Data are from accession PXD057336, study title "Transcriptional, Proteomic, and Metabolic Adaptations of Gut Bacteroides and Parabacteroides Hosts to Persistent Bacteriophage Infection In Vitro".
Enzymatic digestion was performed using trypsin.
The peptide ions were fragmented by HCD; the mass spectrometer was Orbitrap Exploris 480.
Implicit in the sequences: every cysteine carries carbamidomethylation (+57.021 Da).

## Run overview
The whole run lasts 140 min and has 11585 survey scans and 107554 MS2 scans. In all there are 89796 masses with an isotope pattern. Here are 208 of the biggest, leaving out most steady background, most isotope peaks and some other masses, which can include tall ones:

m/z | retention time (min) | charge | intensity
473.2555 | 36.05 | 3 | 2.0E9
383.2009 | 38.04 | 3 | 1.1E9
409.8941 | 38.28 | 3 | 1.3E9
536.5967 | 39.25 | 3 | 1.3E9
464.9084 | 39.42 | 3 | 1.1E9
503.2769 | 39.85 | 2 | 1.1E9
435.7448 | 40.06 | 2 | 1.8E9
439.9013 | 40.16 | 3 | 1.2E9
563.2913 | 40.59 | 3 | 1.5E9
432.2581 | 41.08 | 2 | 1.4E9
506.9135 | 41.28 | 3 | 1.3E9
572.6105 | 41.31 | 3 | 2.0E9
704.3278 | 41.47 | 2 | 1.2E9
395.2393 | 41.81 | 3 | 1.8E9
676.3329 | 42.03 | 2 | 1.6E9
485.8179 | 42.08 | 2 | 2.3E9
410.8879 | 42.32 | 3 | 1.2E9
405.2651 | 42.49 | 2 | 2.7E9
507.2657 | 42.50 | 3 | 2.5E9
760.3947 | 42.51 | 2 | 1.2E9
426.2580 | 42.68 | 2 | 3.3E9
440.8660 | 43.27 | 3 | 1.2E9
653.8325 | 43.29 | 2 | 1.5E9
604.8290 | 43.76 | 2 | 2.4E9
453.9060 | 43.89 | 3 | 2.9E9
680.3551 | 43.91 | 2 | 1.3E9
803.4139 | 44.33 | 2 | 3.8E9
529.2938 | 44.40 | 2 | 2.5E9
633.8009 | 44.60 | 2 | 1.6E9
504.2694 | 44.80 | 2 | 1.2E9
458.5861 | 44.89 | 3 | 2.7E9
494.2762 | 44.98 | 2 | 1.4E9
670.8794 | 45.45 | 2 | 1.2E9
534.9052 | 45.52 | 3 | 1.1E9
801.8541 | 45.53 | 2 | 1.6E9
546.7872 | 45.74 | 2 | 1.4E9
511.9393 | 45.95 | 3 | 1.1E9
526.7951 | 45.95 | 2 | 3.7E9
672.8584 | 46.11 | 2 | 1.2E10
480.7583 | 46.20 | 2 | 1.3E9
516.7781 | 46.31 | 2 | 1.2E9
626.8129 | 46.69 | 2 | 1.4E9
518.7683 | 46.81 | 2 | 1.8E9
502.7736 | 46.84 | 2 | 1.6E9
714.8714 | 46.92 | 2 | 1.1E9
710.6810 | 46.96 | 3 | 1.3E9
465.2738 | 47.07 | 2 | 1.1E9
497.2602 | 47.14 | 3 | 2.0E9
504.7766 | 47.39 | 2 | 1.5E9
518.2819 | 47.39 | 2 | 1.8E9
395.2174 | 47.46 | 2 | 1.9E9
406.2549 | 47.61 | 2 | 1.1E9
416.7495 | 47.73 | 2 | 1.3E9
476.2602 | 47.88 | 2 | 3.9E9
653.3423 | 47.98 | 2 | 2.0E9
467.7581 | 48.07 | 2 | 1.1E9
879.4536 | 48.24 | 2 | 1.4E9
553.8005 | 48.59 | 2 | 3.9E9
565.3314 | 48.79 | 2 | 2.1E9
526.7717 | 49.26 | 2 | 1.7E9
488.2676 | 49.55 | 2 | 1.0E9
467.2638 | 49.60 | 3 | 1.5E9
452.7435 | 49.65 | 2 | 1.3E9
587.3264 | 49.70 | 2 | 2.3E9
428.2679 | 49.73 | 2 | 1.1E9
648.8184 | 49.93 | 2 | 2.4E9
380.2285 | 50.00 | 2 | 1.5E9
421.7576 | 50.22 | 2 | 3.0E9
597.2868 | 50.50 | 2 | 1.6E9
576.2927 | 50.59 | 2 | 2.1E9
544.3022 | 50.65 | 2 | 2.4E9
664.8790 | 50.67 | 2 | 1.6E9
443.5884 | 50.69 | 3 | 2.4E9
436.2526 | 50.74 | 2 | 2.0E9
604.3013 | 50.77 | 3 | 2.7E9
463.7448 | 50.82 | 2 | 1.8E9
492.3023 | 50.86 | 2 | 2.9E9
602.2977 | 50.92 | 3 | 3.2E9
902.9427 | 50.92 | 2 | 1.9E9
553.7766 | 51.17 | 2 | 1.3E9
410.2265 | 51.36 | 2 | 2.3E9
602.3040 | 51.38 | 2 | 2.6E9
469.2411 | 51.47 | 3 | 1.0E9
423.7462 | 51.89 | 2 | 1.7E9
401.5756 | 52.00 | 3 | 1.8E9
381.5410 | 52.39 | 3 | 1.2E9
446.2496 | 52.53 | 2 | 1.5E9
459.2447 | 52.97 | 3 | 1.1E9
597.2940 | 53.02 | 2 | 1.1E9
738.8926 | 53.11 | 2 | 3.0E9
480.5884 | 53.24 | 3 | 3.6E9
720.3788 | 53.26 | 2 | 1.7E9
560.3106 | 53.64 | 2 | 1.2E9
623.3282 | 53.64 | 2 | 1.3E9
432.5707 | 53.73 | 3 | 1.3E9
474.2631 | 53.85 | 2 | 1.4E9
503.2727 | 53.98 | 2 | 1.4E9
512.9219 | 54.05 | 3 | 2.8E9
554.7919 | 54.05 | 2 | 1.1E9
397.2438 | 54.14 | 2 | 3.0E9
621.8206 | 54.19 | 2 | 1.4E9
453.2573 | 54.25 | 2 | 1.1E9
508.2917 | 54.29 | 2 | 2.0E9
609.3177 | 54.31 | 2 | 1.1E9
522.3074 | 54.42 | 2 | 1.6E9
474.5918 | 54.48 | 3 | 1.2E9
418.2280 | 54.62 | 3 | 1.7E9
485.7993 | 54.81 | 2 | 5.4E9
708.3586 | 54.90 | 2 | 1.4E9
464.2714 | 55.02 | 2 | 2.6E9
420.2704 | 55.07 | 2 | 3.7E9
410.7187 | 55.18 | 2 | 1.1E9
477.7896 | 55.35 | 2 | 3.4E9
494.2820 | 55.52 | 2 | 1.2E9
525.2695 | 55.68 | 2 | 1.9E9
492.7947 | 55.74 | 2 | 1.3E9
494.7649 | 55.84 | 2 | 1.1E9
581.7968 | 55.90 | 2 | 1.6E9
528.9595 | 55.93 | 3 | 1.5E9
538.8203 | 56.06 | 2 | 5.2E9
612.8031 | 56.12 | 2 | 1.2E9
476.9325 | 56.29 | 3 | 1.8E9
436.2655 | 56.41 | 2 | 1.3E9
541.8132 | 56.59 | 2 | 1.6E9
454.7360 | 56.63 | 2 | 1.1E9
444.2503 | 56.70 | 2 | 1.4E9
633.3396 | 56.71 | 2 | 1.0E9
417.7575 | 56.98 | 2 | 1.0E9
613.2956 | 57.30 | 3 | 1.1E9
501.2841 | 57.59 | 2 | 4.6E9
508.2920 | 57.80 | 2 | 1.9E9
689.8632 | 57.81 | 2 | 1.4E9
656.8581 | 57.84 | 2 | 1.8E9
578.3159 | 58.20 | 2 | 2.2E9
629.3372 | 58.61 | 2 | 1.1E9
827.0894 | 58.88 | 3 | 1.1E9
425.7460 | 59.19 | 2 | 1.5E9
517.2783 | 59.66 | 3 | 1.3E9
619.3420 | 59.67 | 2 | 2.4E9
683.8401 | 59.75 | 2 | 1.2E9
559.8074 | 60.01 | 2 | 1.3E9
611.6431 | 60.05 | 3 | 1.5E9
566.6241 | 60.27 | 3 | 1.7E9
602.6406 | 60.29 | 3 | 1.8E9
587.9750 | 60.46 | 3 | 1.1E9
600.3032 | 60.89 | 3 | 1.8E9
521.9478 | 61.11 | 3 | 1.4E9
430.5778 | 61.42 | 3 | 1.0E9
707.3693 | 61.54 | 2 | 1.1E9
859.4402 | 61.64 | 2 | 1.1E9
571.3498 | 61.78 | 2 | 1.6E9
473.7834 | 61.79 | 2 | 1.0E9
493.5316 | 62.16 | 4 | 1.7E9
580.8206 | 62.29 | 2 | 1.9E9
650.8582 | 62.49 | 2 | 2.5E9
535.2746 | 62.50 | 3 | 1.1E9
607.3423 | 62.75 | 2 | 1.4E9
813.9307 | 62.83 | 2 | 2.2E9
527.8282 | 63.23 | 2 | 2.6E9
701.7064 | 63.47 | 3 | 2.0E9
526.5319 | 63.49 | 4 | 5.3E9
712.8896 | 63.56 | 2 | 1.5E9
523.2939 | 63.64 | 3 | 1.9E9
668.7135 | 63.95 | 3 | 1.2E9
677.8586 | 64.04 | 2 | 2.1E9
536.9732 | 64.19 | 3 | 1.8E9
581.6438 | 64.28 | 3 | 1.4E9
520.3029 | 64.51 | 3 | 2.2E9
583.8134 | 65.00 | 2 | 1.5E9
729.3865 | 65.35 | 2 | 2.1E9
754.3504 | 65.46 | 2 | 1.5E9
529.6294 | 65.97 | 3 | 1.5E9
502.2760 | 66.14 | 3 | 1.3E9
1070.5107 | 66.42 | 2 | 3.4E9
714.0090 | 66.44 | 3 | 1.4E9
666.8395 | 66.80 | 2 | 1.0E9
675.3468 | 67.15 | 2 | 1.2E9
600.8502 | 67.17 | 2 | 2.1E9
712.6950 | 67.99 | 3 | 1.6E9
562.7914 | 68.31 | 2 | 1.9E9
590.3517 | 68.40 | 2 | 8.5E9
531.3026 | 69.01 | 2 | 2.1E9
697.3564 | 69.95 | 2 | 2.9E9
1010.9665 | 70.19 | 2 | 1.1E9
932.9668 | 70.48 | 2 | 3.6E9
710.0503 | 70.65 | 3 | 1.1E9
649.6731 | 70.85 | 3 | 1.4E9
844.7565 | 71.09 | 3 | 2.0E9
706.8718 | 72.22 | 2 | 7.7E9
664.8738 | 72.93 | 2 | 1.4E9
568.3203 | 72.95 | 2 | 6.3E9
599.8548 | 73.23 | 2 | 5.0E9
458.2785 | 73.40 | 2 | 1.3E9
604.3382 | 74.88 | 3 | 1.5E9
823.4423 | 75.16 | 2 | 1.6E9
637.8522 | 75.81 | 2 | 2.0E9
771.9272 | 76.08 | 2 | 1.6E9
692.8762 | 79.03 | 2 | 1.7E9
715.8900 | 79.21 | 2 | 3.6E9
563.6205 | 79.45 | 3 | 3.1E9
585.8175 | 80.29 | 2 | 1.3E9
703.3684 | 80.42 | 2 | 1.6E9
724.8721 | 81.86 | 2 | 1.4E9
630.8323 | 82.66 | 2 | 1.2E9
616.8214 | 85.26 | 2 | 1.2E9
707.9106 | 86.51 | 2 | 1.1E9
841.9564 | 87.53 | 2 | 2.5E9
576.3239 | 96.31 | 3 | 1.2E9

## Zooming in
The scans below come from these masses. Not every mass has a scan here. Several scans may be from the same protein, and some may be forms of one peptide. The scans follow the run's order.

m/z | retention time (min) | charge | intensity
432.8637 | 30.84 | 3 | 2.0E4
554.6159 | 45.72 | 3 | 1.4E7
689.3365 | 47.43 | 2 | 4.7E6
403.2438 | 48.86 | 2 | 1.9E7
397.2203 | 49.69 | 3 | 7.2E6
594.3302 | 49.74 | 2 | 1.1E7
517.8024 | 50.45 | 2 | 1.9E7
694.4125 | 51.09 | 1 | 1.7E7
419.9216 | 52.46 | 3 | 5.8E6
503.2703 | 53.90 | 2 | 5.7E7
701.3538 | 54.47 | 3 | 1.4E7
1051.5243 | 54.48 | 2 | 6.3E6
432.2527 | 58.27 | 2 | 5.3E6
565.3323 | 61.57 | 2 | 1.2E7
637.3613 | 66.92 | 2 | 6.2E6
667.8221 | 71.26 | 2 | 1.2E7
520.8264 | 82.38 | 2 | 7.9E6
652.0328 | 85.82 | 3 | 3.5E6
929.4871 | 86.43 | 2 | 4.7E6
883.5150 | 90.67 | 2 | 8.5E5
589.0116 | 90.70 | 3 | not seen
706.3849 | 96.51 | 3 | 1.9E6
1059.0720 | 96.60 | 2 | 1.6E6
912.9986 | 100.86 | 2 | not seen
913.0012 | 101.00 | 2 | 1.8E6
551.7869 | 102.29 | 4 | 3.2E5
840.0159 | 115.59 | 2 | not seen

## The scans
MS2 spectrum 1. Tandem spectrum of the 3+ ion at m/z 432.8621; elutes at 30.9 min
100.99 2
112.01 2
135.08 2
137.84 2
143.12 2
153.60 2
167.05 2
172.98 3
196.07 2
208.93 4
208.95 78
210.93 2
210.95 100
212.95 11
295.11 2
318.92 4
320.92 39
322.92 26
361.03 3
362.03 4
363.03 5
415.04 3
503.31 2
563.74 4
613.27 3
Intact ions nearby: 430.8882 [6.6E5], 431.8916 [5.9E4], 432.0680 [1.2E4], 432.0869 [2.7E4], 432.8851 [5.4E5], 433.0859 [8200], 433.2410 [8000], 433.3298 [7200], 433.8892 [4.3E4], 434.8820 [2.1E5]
Plausible peptides: not identified

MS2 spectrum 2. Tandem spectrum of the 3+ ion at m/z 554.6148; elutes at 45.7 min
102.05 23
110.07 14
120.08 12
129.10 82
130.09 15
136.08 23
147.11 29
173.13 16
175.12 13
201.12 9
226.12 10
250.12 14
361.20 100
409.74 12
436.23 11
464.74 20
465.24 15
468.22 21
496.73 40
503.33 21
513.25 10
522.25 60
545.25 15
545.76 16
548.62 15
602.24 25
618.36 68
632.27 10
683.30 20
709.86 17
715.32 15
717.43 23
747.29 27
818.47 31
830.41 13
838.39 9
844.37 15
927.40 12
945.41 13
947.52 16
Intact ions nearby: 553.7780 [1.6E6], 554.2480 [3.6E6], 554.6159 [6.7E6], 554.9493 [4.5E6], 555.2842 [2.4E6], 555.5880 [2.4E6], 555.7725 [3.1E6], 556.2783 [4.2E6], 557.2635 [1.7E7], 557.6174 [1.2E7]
Plausible peptides:
1) DKDNELETVDSIRK	very strong
Protein: Hydrophobic domain protein (HMPREF2531_01708, A0A139LL01, Bacteroides intestinalis)
Ions assigned: 102.05 -> Imm-E; 129.10 -> y1-H2O; 130.09 -> y1-NH3; 147.11 -> y1; 226.12 -> b2-H2O; 409.74 -> y7²⁺; 503.33 -> y4; 548.62 -> prec-H2O³⁺; 602.24 -> b5; 618.36 -> y5; 709.86 -> y12²⁺; 715.32 -> b6; 717.43 -> y6; 818.47 -> y7; 844.37 -> b7; 927.40 -> b8-H2O; 945.41 -> b8; 947.52 -> y8

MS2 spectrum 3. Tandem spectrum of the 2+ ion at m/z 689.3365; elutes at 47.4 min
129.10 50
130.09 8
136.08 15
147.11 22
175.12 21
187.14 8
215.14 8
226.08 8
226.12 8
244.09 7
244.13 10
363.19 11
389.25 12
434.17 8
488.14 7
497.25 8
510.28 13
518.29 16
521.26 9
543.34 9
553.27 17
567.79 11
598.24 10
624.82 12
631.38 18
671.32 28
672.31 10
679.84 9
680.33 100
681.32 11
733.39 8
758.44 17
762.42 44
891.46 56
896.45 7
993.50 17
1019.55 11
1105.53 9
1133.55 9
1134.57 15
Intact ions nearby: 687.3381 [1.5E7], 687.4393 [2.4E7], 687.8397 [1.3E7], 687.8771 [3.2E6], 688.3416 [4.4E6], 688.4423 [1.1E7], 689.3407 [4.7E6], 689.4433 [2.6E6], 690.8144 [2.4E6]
Plausible peptides:
1) ENDKEMIETIR	very strong
Protein: Dipeptide epimerase (BILFYP9_03031, A0A6N2W2A6, Bacteroides intestinalis)
Ions assigned: 175.12 -> y1; 187.14 -> int(TI-CO); 215.14 -> int(TI); 226.08 -> b2-H2O; 244.09 -> b2; 244.13 -> int(DK); 389.25 -> y3; 510.28 -> y8²⁺; 518.29 -> y4; 567.79 -> y9²⁺; 598.24 -> b5-H2O; 624.82 -> y10²⁺; 631.38 -> y5; 680.33 -> prec-H2O²⁺; 762.42 -> y6; 891.46 -> y7; 1019.55 -> y8; 1134.57 -> y9

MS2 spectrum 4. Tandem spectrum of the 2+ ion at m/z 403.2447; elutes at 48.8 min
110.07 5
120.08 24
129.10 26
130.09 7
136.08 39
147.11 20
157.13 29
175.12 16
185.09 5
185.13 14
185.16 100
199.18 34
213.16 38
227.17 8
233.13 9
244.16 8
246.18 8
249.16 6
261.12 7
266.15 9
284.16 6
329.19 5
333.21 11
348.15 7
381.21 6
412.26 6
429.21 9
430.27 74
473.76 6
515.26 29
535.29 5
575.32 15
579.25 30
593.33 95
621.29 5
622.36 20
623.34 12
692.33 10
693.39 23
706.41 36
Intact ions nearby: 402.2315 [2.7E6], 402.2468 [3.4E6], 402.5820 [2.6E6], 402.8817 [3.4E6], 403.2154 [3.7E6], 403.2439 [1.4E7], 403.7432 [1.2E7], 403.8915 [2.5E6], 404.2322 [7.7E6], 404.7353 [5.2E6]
Plausible peptides:
1) VLYPSVK	very strong
Protein: Hydrophobic domain protein (HMPREF2531_01708, A0A139LL01, Bacteroides intestinalis)
Ions assigned: 129.10 -> y1-H2O; 130.09 -> y1-NH3; 136.08 -> Imm-Y; 147.11 -> y1; 185.09 -> int(PS); 185.16 -> a2; 213.16 -> b2; 233.13 -> int(YP-CO); 246.18 -> y2; 261.12 -> int(YP); 266.15 -> int(PSV-H2O); 284.16 -> int(PSV); 333.21 -> y3; 348.15 -> int(YPS); 412.26 -> y4-H2O; 430.27 -> y4; 575.32 -> y5-H2O; 593.33 -> y5; 706.41 -> y6

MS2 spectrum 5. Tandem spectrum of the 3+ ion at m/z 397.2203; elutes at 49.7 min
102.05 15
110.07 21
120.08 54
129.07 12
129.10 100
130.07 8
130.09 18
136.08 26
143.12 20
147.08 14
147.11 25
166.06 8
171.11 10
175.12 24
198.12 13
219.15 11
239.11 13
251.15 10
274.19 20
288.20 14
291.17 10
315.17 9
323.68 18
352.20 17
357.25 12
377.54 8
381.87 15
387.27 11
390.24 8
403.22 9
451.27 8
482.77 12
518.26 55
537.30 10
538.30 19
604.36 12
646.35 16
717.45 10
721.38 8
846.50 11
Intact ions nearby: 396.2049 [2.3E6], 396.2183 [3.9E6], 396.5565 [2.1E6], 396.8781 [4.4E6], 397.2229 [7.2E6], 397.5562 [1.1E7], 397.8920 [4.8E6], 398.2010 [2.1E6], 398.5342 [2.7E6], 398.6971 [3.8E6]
Plausible peptides:
1) THILGQSYLR at M+2	weak
2) THILGQ[Deamidated]SYLR at M+1	very weak
The 1 Da shift has two readings: isotope or deamidation.
Protein: PorT family protein (EAJ06_22590, A0A415AC25, Bacteroides intestinalis)
Ions assigned (best match): 110.07 -> Imm-H; 136.08 -> Imm-Y; 175.12 -> y1; 239.11 -> b2; 288.20 -> y2; 352.20 -> b3; 451.27 -> y3; 538.30 -> y4

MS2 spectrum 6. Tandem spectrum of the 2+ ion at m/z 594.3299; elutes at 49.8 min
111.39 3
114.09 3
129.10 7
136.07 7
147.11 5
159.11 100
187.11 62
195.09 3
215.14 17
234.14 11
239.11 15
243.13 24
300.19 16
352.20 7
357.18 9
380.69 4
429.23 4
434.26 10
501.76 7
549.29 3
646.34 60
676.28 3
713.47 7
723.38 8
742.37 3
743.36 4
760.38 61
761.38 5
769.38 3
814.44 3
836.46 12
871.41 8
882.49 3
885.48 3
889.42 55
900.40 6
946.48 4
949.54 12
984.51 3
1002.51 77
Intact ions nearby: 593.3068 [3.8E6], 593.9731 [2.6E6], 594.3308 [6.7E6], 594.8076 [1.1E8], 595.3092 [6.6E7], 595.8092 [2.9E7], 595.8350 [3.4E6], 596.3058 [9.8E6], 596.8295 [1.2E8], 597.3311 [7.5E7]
Plausible peptides:
1) THILGQSYLR	weak
Protein: PorT family protein (EAJ06_22590, A0A415AC25, Bacteroides intestinalis), if the peptide is right
Ions assigned: 136.07 -> Imm-Y; 239.11 -> b2; 352.20 -> b3; 723.38 -> y6; 836.46 -> y7; 949.54 -> y8
Likely also present: SVLENPDSISK/2 at m/z 594.81, with 147.11 -> y1; 187.11 -> b2; 234.14 -> y2; 300.19 -> b3; 429.23 -> b4; 434.26 -> y4; 549.29 -> y5; 646.34 -> y6; 760.38 -> y7; 889.42 -> y8; 1002.51 -> y9

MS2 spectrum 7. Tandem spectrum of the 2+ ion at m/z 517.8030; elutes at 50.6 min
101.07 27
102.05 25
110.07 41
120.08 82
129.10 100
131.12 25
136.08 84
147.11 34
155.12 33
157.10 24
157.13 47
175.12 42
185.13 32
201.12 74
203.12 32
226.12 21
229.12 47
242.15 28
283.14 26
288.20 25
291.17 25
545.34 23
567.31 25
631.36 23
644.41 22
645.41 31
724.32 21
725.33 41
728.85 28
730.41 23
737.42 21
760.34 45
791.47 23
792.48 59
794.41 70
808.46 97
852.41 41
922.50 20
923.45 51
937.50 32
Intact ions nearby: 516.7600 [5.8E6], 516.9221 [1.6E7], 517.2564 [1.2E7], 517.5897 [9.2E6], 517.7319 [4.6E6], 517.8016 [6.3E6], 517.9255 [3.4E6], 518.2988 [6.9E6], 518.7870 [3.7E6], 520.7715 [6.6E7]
Plausible peptides:
1) DKFVIVASR	weak
2) KDFVEKIR	weak
The fragments do not clearly separate these candidates.
Protein: 3'(2'),5'-bisphosphate nucleotidase CysQ (cysQ, A0AAQ0RTL5, Bacteroides intestinalis), if the peptide is right
Ions assigned (best match): 120.08 -> Imm-F; 175.12 -> y1; 226.12 -> b2-H2O; 545.34 -> y5; 644.41 -> y6; 791.47 -> y7

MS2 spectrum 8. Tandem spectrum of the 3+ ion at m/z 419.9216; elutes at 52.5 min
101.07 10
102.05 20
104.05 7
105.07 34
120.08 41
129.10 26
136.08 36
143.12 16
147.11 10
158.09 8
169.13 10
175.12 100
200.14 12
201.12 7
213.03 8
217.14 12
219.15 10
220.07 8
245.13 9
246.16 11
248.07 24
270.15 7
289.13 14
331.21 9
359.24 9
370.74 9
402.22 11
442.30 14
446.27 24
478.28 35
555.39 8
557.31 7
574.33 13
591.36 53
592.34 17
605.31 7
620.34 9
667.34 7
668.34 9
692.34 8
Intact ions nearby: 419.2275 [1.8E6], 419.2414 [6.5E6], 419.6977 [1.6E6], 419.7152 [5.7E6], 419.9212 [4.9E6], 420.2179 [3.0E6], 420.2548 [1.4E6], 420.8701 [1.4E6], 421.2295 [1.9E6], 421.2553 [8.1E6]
Plausible peptides:
1) KITVLEQSLAR	very strong
Protein: Hydrophobic domain protein (HMPREF2531_01708, A0A139LL01, Bacteroides intestinalis)
Ions assigned: 101.07 -> Imm-Q; 102.05 -> Imm-E; 158.09 -> y1-NH3; 175.12 -> y1; 246.16 -> y2; 359.24 -> y3; 442.30 -> b4; 446.27 -> y4; 555.39 -> b5; 557.31 -> y5-NH3; 574.33 -> y5

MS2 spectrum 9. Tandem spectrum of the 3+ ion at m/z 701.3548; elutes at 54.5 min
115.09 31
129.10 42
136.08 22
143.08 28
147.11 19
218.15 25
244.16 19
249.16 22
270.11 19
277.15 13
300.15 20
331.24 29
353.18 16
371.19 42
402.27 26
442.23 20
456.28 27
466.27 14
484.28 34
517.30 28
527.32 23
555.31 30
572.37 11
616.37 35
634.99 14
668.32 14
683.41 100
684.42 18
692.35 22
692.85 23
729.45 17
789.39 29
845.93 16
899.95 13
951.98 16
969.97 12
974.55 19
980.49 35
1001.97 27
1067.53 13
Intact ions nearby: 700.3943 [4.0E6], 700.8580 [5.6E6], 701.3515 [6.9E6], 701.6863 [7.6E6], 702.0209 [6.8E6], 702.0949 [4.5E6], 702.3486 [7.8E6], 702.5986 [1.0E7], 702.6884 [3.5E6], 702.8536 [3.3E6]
Plausible peptides:
1) AAGPDLGCKEEGSTLVVSSPK	very strong
Protein: beta-galactosidase (DWX27_06500, A0AAQ0RSJ0, Bacteroides intestinalis)
Ions assigned: 115.09 -> a2; 129.10 -> y1-H2O; 143.08 -> b2; 147.11 -> y1; 244.16 -> y2; 270.11 -> int(GPD); 371.19 -> int(VSSP); 517.30 -> y5; 616.37 -> y6; 634.99 -> y18³⁺; 729.45 -> y7; 789.39 -> y15²⁺; 845.93 -> y16²⁺; 951.98 -> y18²⁺; 974.55 -> y10; 980.49 -> y19²⁺

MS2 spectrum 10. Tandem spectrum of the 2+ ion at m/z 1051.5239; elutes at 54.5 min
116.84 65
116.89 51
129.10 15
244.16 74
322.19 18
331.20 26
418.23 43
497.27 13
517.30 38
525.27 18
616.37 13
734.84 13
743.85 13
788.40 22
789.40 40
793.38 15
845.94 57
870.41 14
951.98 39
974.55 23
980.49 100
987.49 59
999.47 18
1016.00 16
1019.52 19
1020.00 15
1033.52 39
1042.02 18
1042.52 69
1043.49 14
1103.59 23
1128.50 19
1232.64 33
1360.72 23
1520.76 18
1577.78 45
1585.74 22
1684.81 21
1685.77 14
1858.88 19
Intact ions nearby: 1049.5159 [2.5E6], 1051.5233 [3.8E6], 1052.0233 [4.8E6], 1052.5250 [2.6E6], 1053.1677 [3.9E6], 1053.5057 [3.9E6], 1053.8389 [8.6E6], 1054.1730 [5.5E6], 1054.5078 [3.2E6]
The same neutral mass as scan 9, in a different charge state and at about the same time. Recurring here: that scan's y2, y5, y6, y10, y15²⁺, y16²⁺, y18²⁺ and y19²⁺.
Plausible peptides:
1) AAGPDLGCKEEGSTLVVSSPK	very strong
Protein: beta-galactosidase (DWX27_06500, A0AAQ0RSJ0, Bacteroides intestinalis)
Ions assigned: 129.10 -> y1-H2O; 244.16 -> y2; 331.20 -> y3; 418.23 -> y4; 497.27 -> a6; 517.30 -> y5; 525.27 -> b6; 616.37 -> y6; 734.84 -> b15-H2O²⁺; 743.85 -> b15²⁺; 789.40 -> y15²⁺; 793.38 -> b16²⁺; 845.94 -> y16²⁺; 870.41 -> b9; 951.98 -> y18²⁺; 974.55 -> y10; 980.49 -> y19²⁺; 1016.00 -> y20²⁺; 1042.52 -> prec-H2O²⁺; 1103.59 -> y11; 1128.50 -> b11; 1232.64 -> y12; 1360.72 -> y13; 1520.76 -> y14; 1577.78 -> y15; 1585.74 -> b16; 1684.81 -> b17; 1858.88 -> b19

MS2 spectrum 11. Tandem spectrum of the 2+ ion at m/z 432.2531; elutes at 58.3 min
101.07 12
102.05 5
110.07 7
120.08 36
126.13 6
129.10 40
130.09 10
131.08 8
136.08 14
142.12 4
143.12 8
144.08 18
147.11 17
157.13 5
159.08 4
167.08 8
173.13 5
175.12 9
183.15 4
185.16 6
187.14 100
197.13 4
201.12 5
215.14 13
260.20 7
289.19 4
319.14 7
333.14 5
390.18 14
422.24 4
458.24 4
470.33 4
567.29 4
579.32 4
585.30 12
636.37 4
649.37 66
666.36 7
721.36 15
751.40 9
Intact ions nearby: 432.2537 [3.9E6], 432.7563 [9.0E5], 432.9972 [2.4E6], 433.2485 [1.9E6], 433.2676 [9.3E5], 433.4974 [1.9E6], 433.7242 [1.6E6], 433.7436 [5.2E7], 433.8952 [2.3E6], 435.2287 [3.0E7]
Plausible peptides:
1) TIGFNALK	strong
Protein: beta-galactosidase (DWX27_06500, A0AAQ0RSJ0, Bacteroides intestinalis)
Ions assigned: 120.08 -> Imm-F; 129.10 -> y1-H2O; 130.09 -> y1-NH3; 147.11 -> y1; 187.14 -> a2; 197.13 -> b2-H2O; 215.14 -> b2; 260.20 -> y2; 319.14 -> int(GFN); 390.18 -> int(GFNA); 649.37 -> y6

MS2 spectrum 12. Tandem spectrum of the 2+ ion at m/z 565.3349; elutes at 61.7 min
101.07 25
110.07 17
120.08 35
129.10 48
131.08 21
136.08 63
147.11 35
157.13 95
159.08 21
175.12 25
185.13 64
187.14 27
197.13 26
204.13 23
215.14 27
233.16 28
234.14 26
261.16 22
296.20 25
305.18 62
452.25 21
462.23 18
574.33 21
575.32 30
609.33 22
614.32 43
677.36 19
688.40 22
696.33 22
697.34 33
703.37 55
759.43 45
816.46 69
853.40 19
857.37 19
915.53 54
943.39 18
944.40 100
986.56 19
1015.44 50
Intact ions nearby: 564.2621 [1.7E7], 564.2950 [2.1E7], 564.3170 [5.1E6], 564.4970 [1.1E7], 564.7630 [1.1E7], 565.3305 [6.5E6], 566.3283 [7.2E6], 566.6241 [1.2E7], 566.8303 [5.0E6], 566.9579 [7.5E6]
Plausible peptides:
1) ITVLEQSLAR	very strong
Protein: Hydrophobic domain protein (HMPREF2531_01708, A0A139LL01, Bacteroides intestinalis)
Ions assigned: 101.07 -> Imm-Q; 175.12 -> y1; 187.14 -> a2; 197.13 -> b2-H2O; 215.14 -> b2; 296.20 -> b3-H2O; 574.33 -> y5; 703.37 -> y6; 816.46 -> y7; 915.53 -> y8
Likely also present: AAGGLAIIGTER/2 at m/z 564.82, with 462.23 -> y4; 575.32 -> y5; 688.40 -> y6; 759.43 -> y7; 986.56 -> y10

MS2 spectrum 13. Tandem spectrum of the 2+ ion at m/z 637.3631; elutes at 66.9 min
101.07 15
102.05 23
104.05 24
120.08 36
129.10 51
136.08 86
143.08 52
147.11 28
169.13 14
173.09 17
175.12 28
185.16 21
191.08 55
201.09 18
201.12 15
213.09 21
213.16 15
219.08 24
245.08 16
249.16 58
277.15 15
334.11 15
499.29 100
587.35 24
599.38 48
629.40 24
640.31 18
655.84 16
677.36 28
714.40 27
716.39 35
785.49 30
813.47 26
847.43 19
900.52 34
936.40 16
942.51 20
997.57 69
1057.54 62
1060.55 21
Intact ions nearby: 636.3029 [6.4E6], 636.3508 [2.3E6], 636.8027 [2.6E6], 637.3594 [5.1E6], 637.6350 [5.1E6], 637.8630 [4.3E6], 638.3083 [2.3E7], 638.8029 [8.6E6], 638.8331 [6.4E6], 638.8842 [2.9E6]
Plausible peptides:
1) IYPDGVVNVAVK	strong
Protein: beta-galactosidase (DWX27_06500, A0AAQ0RSJ0, Bacteroides intestinalis)
Ions assigned: 129.10 -> y1-H2O; 136.08 -> Imm-Y; 147.11 -> y1; 249.16 -> a2; 277.15 -> b2; 499.29 -> y10²⁺; 629.40 -> y6; 785.49 -> y8; 900.52 -> y9; 997.57 -> y10
Likely also present: SMDEVDPELIK/2 at m/z 638.31, with 219.08 -> b2; 334.11 -> b3; 714.40 -> y6; 813.47 -> y7; 942.51 -> y8; 1057.54 -> y9

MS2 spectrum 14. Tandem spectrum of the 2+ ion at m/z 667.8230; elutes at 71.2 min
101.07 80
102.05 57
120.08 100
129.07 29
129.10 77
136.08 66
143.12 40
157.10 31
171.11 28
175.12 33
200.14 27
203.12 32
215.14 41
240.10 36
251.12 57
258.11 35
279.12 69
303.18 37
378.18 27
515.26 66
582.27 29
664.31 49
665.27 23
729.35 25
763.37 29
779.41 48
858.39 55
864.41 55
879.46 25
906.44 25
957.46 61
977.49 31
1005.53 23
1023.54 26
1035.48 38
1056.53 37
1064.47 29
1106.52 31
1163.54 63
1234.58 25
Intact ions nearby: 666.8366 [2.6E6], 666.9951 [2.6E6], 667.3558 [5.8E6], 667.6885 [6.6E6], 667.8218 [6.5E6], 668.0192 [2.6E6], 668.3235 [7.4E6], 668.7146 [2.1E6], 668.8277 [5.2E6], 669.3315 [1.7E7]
Plausible peptides:
1) FMVVEVDPDQR	very strong
Protein: Alpha-amylase (BILFYP9_04620, A0A6N2XF94, Bacteroides intestinalis)
Ions assigned: 101.07 -> Imm-Q; 102.05 -> Imm-E; 120.08 -> Imm-F; 175.12 -> y1; 251.12 -> a2; 279.12 -> b2; 303.18 -> y2; 378.18 -> b3; 515.26 -> y4; 729.35 -> y6; 858.39 -> y7; 957.46 -> y8; 1056.53 -> y9

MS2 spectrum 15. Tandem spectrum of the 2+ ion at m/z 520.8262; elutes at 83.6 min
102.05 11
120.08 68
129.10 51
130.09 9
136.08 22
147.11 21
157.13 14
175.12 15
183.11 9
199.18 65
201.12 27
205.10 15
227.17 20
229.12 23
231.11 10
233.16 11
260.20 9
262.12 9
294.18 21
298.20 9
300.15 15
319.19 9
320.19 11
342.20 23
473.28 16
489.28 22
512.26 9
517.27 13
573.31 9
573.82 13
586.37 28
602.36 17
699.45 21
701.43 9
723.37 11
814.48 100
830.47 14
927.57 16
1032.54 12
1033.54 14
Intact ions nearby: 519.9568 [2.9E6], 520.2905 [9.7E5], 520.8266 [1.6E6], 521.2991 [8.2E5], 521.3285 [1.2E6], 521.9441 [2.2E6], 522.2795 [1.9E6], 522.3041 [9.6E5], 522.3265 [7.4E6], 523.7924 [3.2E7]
Plausible peptides:
1) IIDILLNAR	very strong
Protein: Alpha-amylase (BILFYP9_04620, A0A6N2XF94, Bacteroides intestinalis)
Ions assigned: 175.12 -> y1; 199.18 -> a2; 227.17 -> b2; 342.20 -> b3; 473.28 -> y4; 586.37 -> y5; 699.45 -> y6; 814.48 -> y7; 927.57 -> y8

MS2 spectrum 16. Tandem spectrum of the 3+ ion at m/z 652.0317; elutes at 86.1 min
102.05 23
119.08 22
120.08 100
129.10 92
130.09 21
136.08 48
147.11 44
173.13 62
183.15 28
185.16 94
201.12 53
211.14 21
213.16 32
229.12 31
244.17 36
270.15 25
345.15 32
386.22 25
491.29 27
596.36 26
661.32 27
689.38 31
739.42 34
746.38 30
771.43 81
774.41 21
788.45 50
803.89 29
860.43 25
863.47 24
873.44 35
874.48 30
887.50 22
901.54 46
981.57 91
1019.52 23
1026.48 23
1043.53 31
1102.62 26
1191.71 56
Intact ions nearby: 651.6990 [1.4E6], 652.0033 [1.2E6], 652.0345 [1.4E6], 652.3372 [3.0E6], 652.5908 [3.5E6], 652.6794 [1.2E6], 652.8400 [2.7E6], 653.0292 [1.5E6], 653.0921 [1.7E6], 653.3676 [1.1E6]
Plausible peptides:
1) AGFSIGGTAPLPLPEEIRK at M+1	strong
Protein: PorT family protein (EAJ06_22590, A0A415AC25, Bacteroides intestinalis)
Ions assigned: 102.05 -> Imm-E; 120.08 -> Imm-F; 129.10 -> y1-H2O; 130.09 -> y1-NH3; 147.11 -> y1; 270.15 -> int(TAP); 345.15 -> b4-H2O; 386.22 -> y6²⁺; 491.29 -> y8²⁺; 596.36 -> y10²⁺; 739.42 -> y14²⁺; 771.43 -> y6; 981.57 -> y8; 1191.71 -> y10

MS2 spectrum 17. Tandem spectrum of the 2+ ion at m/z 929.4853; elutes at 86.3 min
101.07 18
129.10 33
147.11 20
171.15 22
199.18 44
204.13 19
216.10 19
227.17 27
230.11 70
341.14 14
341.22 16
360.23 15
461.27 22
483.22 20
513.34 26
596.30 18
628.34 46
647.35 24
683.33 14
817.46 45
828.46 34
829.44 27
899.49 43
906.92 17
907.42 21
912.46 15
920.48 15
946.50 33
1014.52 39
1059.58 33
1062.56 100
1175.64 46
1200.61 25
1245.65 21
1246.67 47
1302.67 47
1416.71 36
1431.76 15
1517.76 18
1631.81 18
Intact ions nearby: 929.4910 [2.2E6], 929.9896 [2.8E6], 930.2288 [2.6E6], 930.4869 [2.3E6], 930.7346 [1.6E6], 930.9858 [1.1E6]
Plausible peptides:
1) IINTNGGELEGLWTGGVK	very strong
Protein: PorT family protein (EAJ06_22590, A0A415AC25, Bacteroides intestinalis)
Ions assigned: 129.10 -> y1-H2O; 147.11 -> y1; 199.18 -> a2; 216.10 -> int(TGG); 227.17 -> b2; 341.22 -> b3; 360.23 -> y4; 461.27 -> y5; 596.30 -> b6-NH3; 647.35 -> y6; 817.46 -> y8; 920.48 -> prec-H2O²⁺; 946.50 -> y9; 1059.58 -> y10; 1245.65 -> y12; 1302.67 -> y13; 1416.71 -> y14; 1517.76 -> y15; 1631.81 -> y16

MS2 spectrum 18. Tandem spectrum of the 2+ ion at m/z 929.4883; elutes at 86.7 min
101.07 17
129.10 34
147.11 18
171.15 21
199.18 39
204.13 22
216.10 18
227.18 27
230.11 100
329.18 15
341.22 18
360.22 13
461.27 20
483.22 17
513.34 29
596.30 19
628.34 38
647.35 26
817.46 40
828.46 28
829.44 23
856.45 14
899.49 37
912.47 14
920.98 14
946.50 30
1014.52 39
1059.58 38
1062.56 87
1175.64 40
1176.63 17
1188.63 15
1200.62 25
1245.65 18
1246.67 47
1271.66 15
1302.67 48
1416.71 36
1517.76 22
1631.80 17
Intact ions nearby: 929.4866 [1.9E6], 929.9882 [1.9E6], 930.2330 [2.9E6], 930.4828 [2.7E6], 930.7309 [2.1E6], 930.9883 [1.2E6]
Same precursor as scan 17 and at about the same time. Recurring here: scan 17's y8, y9, y10, y12, y13, y14, y15 and y16.
Plausible peptides:
1) IINTNGGELEGLWTGGVK	very strong
Protein: PorT family protein (EAJ06_22590, A0A415AC25, Bacteroides intestinalis)
Ions assigned: 129.10 -> y1-H2O; 147.11 -> y1; 199.18 -> a2; 216.10 -> int(NT); 227.18 -> b2; 329.18 -> int(INT); 341.22 -> b3; 360.22 -> y4; 461.27 -> y5; 596.30 -> b6-NH3; 647.35 -> y6; 817.46 -> y8; 912.47 -> b9; 920.98 -> prec-NH3²⁺; 946.50 -> y9; 1059.58 -> y10; 1188.63 -> y11; 1245.65 -> y12; 1302.67 -> y13; 1416.71 -> y14; 1517.76 -> y15; 1631.80 -> y16

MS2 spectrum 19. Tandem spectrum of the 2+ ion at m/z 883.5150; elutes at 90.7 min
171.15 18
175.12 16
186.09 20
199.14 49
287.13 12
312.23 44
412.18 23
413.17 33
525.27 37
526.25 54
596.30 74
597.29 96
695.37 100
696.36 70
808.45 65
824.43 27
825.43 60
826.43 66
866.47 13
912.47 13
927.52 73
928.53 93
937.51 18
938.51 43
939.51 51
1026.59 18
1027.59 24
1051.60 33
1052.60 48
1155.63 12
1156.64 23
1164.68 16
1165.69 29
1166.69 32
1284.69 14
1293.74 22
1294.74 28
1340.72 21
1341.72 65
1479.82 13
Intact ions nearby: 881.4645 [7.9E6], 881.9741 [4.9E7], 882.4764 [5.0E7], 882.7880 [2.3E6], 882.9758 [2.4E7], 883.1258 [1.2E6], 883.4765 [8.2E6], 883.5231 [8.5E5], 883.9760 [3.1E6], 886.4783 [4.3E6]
Plausible peptides:
1) VVLIGQEVPEASIAIAR at M+1	strong
Protein: Hydrophobic domain protein (HMPREF2531_01708, A0A139LL01, Bacteroides intestinalis)
Ions assigned: 171.15 -> a2; 175.12 -> y1; 199.14 -> b2; 312.23 -> b3; 927.52 -> y9; 928.53 -> y9 isotope; 1026.59 -> y10; 1027.59 -> y10 isotope; 1155.63 -> y11; 1156.64 -> y11 isotope; 1340.72 -> y13; 1341.72 -> y13 isotope

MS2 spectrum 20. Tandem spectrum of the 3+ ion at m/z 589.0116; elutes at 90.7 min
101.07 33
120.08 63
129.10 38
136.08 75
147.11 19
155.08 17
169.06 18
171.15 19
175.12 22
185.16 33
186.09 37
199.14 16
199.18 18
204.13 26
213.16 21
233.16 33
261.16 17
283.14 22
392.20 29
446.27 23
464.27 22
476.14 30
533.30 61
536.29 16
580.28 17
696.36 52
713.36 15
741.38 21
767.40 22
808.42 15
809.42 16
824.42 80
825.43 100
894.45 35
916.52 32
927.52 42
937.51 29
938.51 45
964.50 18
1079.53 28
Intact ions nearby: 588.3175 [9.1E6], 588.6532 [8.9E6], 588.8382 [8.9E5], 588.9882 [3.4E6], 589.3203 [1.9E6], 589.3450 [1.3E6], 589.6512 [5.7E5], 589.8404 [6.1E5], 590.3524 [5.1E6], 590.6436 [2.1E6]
Plausible peptides:
1) VVLIGQEVPEASIAIAR	weak
Protein: Hydrophobic domain protein (HMPREF2531_01708, A0A139LL01, Bacteroides intestinalis), if the peptide is right
Ions assigned: 101.07 -> Imm-Q; 171.15 -> a2; 175.12 -> y1; 199.14 -> b2; 464.27 -> y9²⁺; 927.52 -> y9
Likely also present: GQTGQQLLLGAYSALSR/3 at m/z 588.32, with 186.09 -> b2; 446.27 -> y4; 533.30 -> y5; 713.36 -> b7; 767.40 -> y7; 824.42 -> y8; 937.51 -> y9

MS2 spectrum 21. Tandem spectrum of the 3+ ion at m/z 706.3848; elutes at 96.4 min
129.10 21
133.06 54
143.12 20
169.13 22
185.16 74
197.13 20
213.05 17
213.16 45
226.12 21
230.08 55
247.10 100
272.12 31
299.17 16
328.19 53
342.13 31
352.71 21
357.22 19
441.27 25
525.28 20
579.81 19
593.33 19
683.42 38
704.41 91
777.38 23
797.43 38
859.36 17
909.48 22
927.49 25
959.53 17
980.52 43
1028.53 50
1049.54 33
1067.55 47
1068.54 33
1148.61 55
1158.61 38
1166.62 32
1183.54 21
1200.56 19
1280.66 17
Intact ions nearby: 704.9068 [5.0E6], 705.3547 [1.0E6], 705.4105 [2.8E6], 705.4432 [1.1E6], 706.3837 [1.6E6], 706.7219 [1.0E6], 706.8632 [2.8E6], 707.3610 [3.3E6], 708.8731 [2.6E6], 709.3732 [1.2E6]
Plausible peptides:
1) ALNPQPPQLPEDIPVGIYR	weak
Protein: beta-galactosidase (DWX27_06500, A0AAQ0RSJ0, Bacteroides intestinalis), if the peptide is right
Ions assigned: 299.17 -> b3; 352.71 -> y6²⁺; 579.81 -> y10²⁺; 704.41 -> y6; 797.43 -> y14²⁺; 959.53 -> b9; 1158.61 -> y10
Likely also present: VLDLIAHM[Oxidation]ASVNN/2 at m/z 706.86, with 133.06 -> y1; 213.16 -> b2; 247.10 -> y2; 328.19 -> b3; 441.27 -> b4; 909.48 -> b8; 980.52 -> b9; 1067.55 -> b10; 1166.62 -> b11; 1200.56 -> y11; 1280.66 -> b12

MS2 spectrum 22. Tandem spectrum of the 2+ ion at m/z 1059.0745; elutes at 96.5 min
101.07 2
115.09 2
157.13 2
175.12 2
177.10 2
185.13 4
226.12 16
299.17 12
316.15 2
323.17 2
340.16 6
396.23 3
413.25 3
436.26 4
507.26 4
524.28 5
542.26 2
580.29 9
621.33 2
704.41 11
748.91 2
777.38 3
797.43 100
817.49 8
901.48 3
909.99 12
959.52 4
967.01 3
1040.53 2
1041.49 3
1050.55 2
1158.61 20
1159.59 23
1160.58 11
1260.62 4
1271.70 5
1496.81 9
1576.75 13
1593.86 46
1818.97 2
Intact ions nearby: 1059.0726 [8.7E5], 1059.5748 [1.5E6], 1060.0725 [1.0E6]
Plausible peptides:
1) ALNPQPPQLPEDIPVGIYR	very strong
Protein: beta-galactosidase (DWX27_06500, A0AAQ0RSJ0, Bacteroides intestinalis)
Ions assigned: 101.07 -> Imm-Q; 157.13 -> a2; 175.12 -> y1; 185.13 -> b2; 226.12 -> int(PQ); 299.17 -> b3; 340.16 -> int(NPQ); 396.23 -> b4; 436.26 -> int(PPQL); 507.26 -> b5-NH3; 524.28 -> b5; 621.33 -> b6; 704.41 -> y6; 748.91 -> y13²⁺; 797.43 -> y14²⁺; 817.49 -> y7; 901.48 -> y16-NH3²⁺; 909.99 -> y16²⁺; 959.52 -> b9; 967.01 -> y17²⁺; 1158.61 -> y10; 1271.70 -> y11; 1496.81 -> y13; 1593.86 -> y14; 1818.97 -> y16

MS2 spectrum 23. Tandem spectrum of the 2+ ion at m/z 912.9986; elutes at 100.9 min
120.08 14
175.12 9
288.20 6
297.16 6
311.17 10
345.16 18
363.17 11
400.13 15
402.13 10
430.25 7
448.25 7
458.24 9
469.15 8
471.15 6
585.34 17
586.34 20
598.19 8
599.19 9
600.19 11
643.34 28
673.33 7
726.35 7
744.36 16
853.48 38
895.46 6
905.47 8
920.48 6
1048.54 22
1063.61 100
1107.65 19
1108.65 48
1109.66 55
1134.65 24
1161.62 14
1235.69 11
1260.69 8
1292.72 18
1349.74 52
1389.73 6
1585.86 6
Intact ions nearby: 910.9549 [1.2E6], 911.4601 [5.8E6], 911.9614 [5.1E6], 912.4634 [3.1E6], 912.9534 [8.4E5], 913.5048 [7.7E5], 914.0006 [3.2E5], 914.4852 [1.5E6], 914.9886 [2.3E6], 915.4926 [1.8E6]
Plausible peptides:
1) AGFSIGGTAPLPLPEEIR	very strong
Protein: PorT family protein (EAJ06_22590, A0A415AC25, Bacteroides intestinalis)
Ions assigned: 120.08 -> Imm-F; 175.12 -> y1; 288.20 -> y2; 345.16 -> b4-H2O; 363.17 -> b4; 458.24 -> b5-H2O; 643.34 -> y5; 673.33 -> b8-H2O; 744.36 -> b9-H2O; 853.48 -> y7; 1063.61 -> y9; 1134.65 -> y10; 1235.69 -> y11; 1292.72 -> y12; 1349.74 -> y13

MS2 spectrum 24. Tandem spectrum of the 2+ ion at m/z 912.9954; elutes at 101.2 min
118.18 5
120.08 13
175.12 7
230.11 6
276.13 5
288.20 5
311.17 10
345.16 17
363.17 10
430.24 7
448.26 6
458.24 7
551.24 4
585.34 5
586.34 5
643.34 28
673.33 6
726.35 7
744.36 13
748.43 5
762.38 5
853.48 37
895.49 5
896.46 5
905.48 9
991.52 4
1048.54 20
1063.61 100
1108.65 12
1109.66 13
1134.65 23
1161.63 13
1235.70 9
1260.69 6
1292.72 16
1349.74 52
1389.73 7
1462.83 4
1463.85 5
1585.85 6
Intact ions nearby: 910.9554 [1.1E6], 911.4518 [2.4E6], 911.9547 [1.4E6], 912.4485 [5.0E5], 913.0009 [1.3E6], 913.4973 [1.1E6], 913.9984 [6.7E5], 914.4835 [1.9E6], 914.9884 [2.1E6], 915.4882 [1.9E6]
Same precursor as scan 23 and at about the same time. Shared peaks include scan 23's y2, y5, y7, y9, y10, y11, y12 and y13.
Plausible peptides:
1) AGFSIGGTAPLPLPEEIR	very strong
Protein: PorT family protein (EAJ06_22590, A0A415AC25, Bacteroides intestinalis)
Ions assigned: 120.08 -> Imm-F; 175.12 -> y1; 230.11 -> int(GTA); 276.13 -> b3; 288.20 -> y2; 345.16 -> b4-H2O; 363.17 -> b4; 458.24 -> b5-H2O; 643.34 -> y5; 673.33 -> b8-H2O; 744.36 -> b9-H2O; 762.38 -> b9; 853.48 -> y7; 1063.61 -> y9; 1134.65 -> y10; 1235.70 -> y11; 1292.72 -> y12; 1349.74 -> y13; 1462.83 -> y14

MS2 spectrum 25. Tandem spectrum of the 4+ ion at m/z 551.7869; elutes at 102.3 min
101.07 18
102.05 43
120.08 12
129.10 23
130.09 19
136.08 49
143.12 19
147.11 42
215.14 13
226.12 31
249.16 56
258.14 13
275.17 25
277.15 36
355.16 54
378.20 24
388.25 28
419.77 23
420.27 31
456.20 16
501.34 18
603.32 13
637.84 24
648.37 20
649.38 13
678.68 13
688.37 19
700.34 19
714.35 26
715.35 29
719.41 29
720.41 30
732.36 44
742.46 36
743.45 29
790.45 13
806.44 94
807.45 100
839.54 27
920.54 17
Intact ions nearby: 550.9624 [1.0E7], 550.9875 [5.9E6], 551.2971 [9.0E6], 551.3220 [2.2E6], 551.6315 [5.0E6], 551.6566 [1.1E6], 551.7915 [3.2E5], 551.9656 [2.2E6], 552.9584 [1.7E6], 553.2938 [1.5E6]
Plausible peptides:
1) LFQFLSAQFGETETLTLMK	weak
Protein: Toprim domain-containing protein (DW027_20120, A0A415KCT6, Bacteroides xylanisolvens), if the peptide is right
Ions assigned: 101.07 -> Imm-Q; 102.05 -> Imm-E; 120.08 -> Imm-F; 129.10 -> y1-H2O; 130.09 -> y1-NH3; 147.11 -> y1; 649.38 -> b5; 807.45 -> b7
Likely also present: LYTPQEISAM[Oxidation]ILQK/3 at m/z 550.96, with 275.17 -> y2; 277.15 -> b2; 378.20 -> b3; 388.25 -> y3; 501.34 -> y4; 603.32 -> b5; 719.41 -> y6; 732.36 -> b6; 806.44 -> y7

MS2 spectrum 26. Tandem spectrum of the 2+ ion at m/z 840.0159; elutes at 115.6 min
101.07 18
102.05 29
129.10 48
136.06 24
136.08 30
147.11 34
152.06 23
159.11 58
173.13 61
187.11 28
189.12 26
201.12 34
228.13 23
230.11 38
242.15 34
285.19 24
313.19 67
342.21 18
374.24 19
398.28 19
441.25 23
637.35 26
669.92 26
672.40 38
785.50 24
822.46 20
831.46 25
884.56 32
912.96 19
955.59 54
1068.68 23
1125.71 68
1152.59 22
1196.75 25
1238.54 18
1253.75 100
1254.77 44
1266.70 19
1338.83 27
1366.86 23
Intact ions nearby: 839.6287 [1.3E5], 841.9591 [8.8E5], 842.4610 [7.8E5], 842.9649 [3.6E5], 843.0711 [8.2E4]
Plausible peptides:
1) LGAAIGAGLAVIGAGLGIGK	very strong
Protein: ATP synthase subunit c (atpE, Q8A9V0, Bacteroides thetaiotaomicron)
Ions assigned: 129.10 -> y1-H2O; 147.11 -> y1; 187.11 -> y2-NH3; 228.13 -> int(GLG); 242.15 -> b3; 285.19 -> a4; 313.19 -> b4; 374.24 -> y4; 672.40 -> y8; 785.50 -> y9; 884.56 -> y10; 955.59 -> y11; 1068.68 -> y12; 1125.71 -> y13; 1196.75 -> y14; 1253.75 -> y15; 1366.86 -> y16

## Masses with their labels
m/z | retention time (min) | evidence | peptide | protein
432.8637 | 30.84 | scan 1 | not assigned | -
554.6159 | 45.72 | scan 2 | DKDNELETVDSIRK | Hydrophobic domain protein (A0A139LL01)
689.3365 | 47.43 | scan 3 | ENDKEMIETIR | Dipeptide epimerase (A0A6N2W2A6)
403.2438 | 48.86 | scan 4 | VLYPSVK | Hydrophobic domain protein (A0A139LL01)
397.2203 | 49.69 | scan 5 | THILGQSYLR at M+2 (uncertain) | PorT family protein (A0A415AC25)
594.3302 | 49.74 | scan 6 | THILGQSYLR (only a guess) | PorT family protein (A0A415AC25), if the peptide is right
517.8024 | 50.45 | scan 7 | DKFVIVASR (only a guess) | cysQ, if the peptide is right
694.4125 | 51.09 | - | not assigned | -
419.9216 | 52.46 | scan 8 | KITVLEQSLAR | Hydrophobic domain protein (A0A139LL01)
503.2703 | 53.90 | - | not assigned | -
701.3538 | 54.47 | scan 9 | AAGPDLGCKEEGSTLVVSSPK | beta-galactosidase (A0AAQ0RSJ0)
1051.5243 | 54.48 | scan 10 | AAGPDLGCKEEGSTLVVSSPK | beta-galactosidase (A0AAQ0RSJ0)
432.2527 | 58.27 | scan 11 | TIGFNALK | beta-galactosidase (A0AAQ0RSJ0)
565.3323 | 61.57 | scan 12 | ITVLEQSLAR | Hydrophobic domain protein (A0A139LL01)
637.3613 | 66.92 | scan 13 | IYPDGVVNVAVK | beta-galactosidase (A0AAQ0RSJ0)
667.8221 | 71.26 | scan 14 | FMVVEVDPDQR | Alpha-amylase (A0A6N2XF94)
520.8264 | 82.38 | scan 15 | IIDILLNAR | Alpha-amylase (A0A6N2XF94)
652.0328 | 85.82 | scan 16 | AGFSIGGTAPLPLPEEIRK at M+1 | PorT family protein (A0A415AC25)
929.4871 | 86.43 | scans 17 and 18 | IINTNGGELEGLWTGGVK | PorT family protein (A0A415AC25)
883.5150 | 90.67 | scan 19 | VVLIGQEVPEASIAIAR at M+1 | Hydrophobic domain protein (A0A139LL01)
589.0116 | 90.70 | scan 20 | VVLIGQEVPEASIAIAR (uncertain) | Hydrophobic domain protein (A0A139LL01), if the peptide is right
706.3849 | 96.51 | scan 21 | ALNPQPPQLPEDIPVGIYR (uncertain) | beta-galactosidase (A0AAQ0RSJ0), if the peptide is right
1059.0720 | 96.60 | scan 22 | ALNPQPPQLPEDIPVGIYR | beta-galactosidase (A0AAQ0RSJ0)
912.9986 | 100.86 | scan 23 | AGFSIGGTAPLPLPEEIR | PorT family protein (A0A415AC25)
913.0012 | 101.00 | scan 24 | AGFSIGGTAPLPLPEEIR | PorT family protein (A0A415AC25)
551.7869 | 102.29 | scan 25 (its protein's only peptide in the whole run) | LFQFLSAQFGETETLTLMK (uncertain) | Toprim domain-containing protein (A0A415KCT6), if the peptide is right (rests on one peptide)
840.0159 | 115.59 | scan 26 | LGAAIGAGLAVIGAGLGIGK | atpE

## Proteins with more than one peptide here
- Scans 2, 4, 8, 12 and 19: 5 peptides of Hydrophobic domain protein (HMPREF2531_01708, A0A139LL01, Bacteroides intestinalis). These scans cover residues 27-40, 300-316, 367-377 and 394-400 of its 457 residues. Scan 20 may belong here too.
- Scans 5, 16, 17, 18, 23 and 24: 4 peptides of PorT family protein (EAJ06_22590, A0A415AC25, Bacteroides intestinalis). These scans cover residues 28-37, 45-63 and 115-132 of its 262 residues. Scan 6 may belong here too.
- Scans 9, 10, 11, 13 and 22: 4 peptides of beta-galactosidase (DWX27_06500, A0AAQ0RSJ0, Bacteroides intestinalis). These scans cover residues 130-148, 764-784, 878-889 and 1007-1014 of its 1122 residues. Scan 21 may belong here too.
- Scans 14 and 15: 2 peptides of Alpha-amylase (BILFYP9_04620, A0A6N2XF94, Bacteroides intestinalis). These scans cover residues 114-124 and 380-388 of its 481 residues.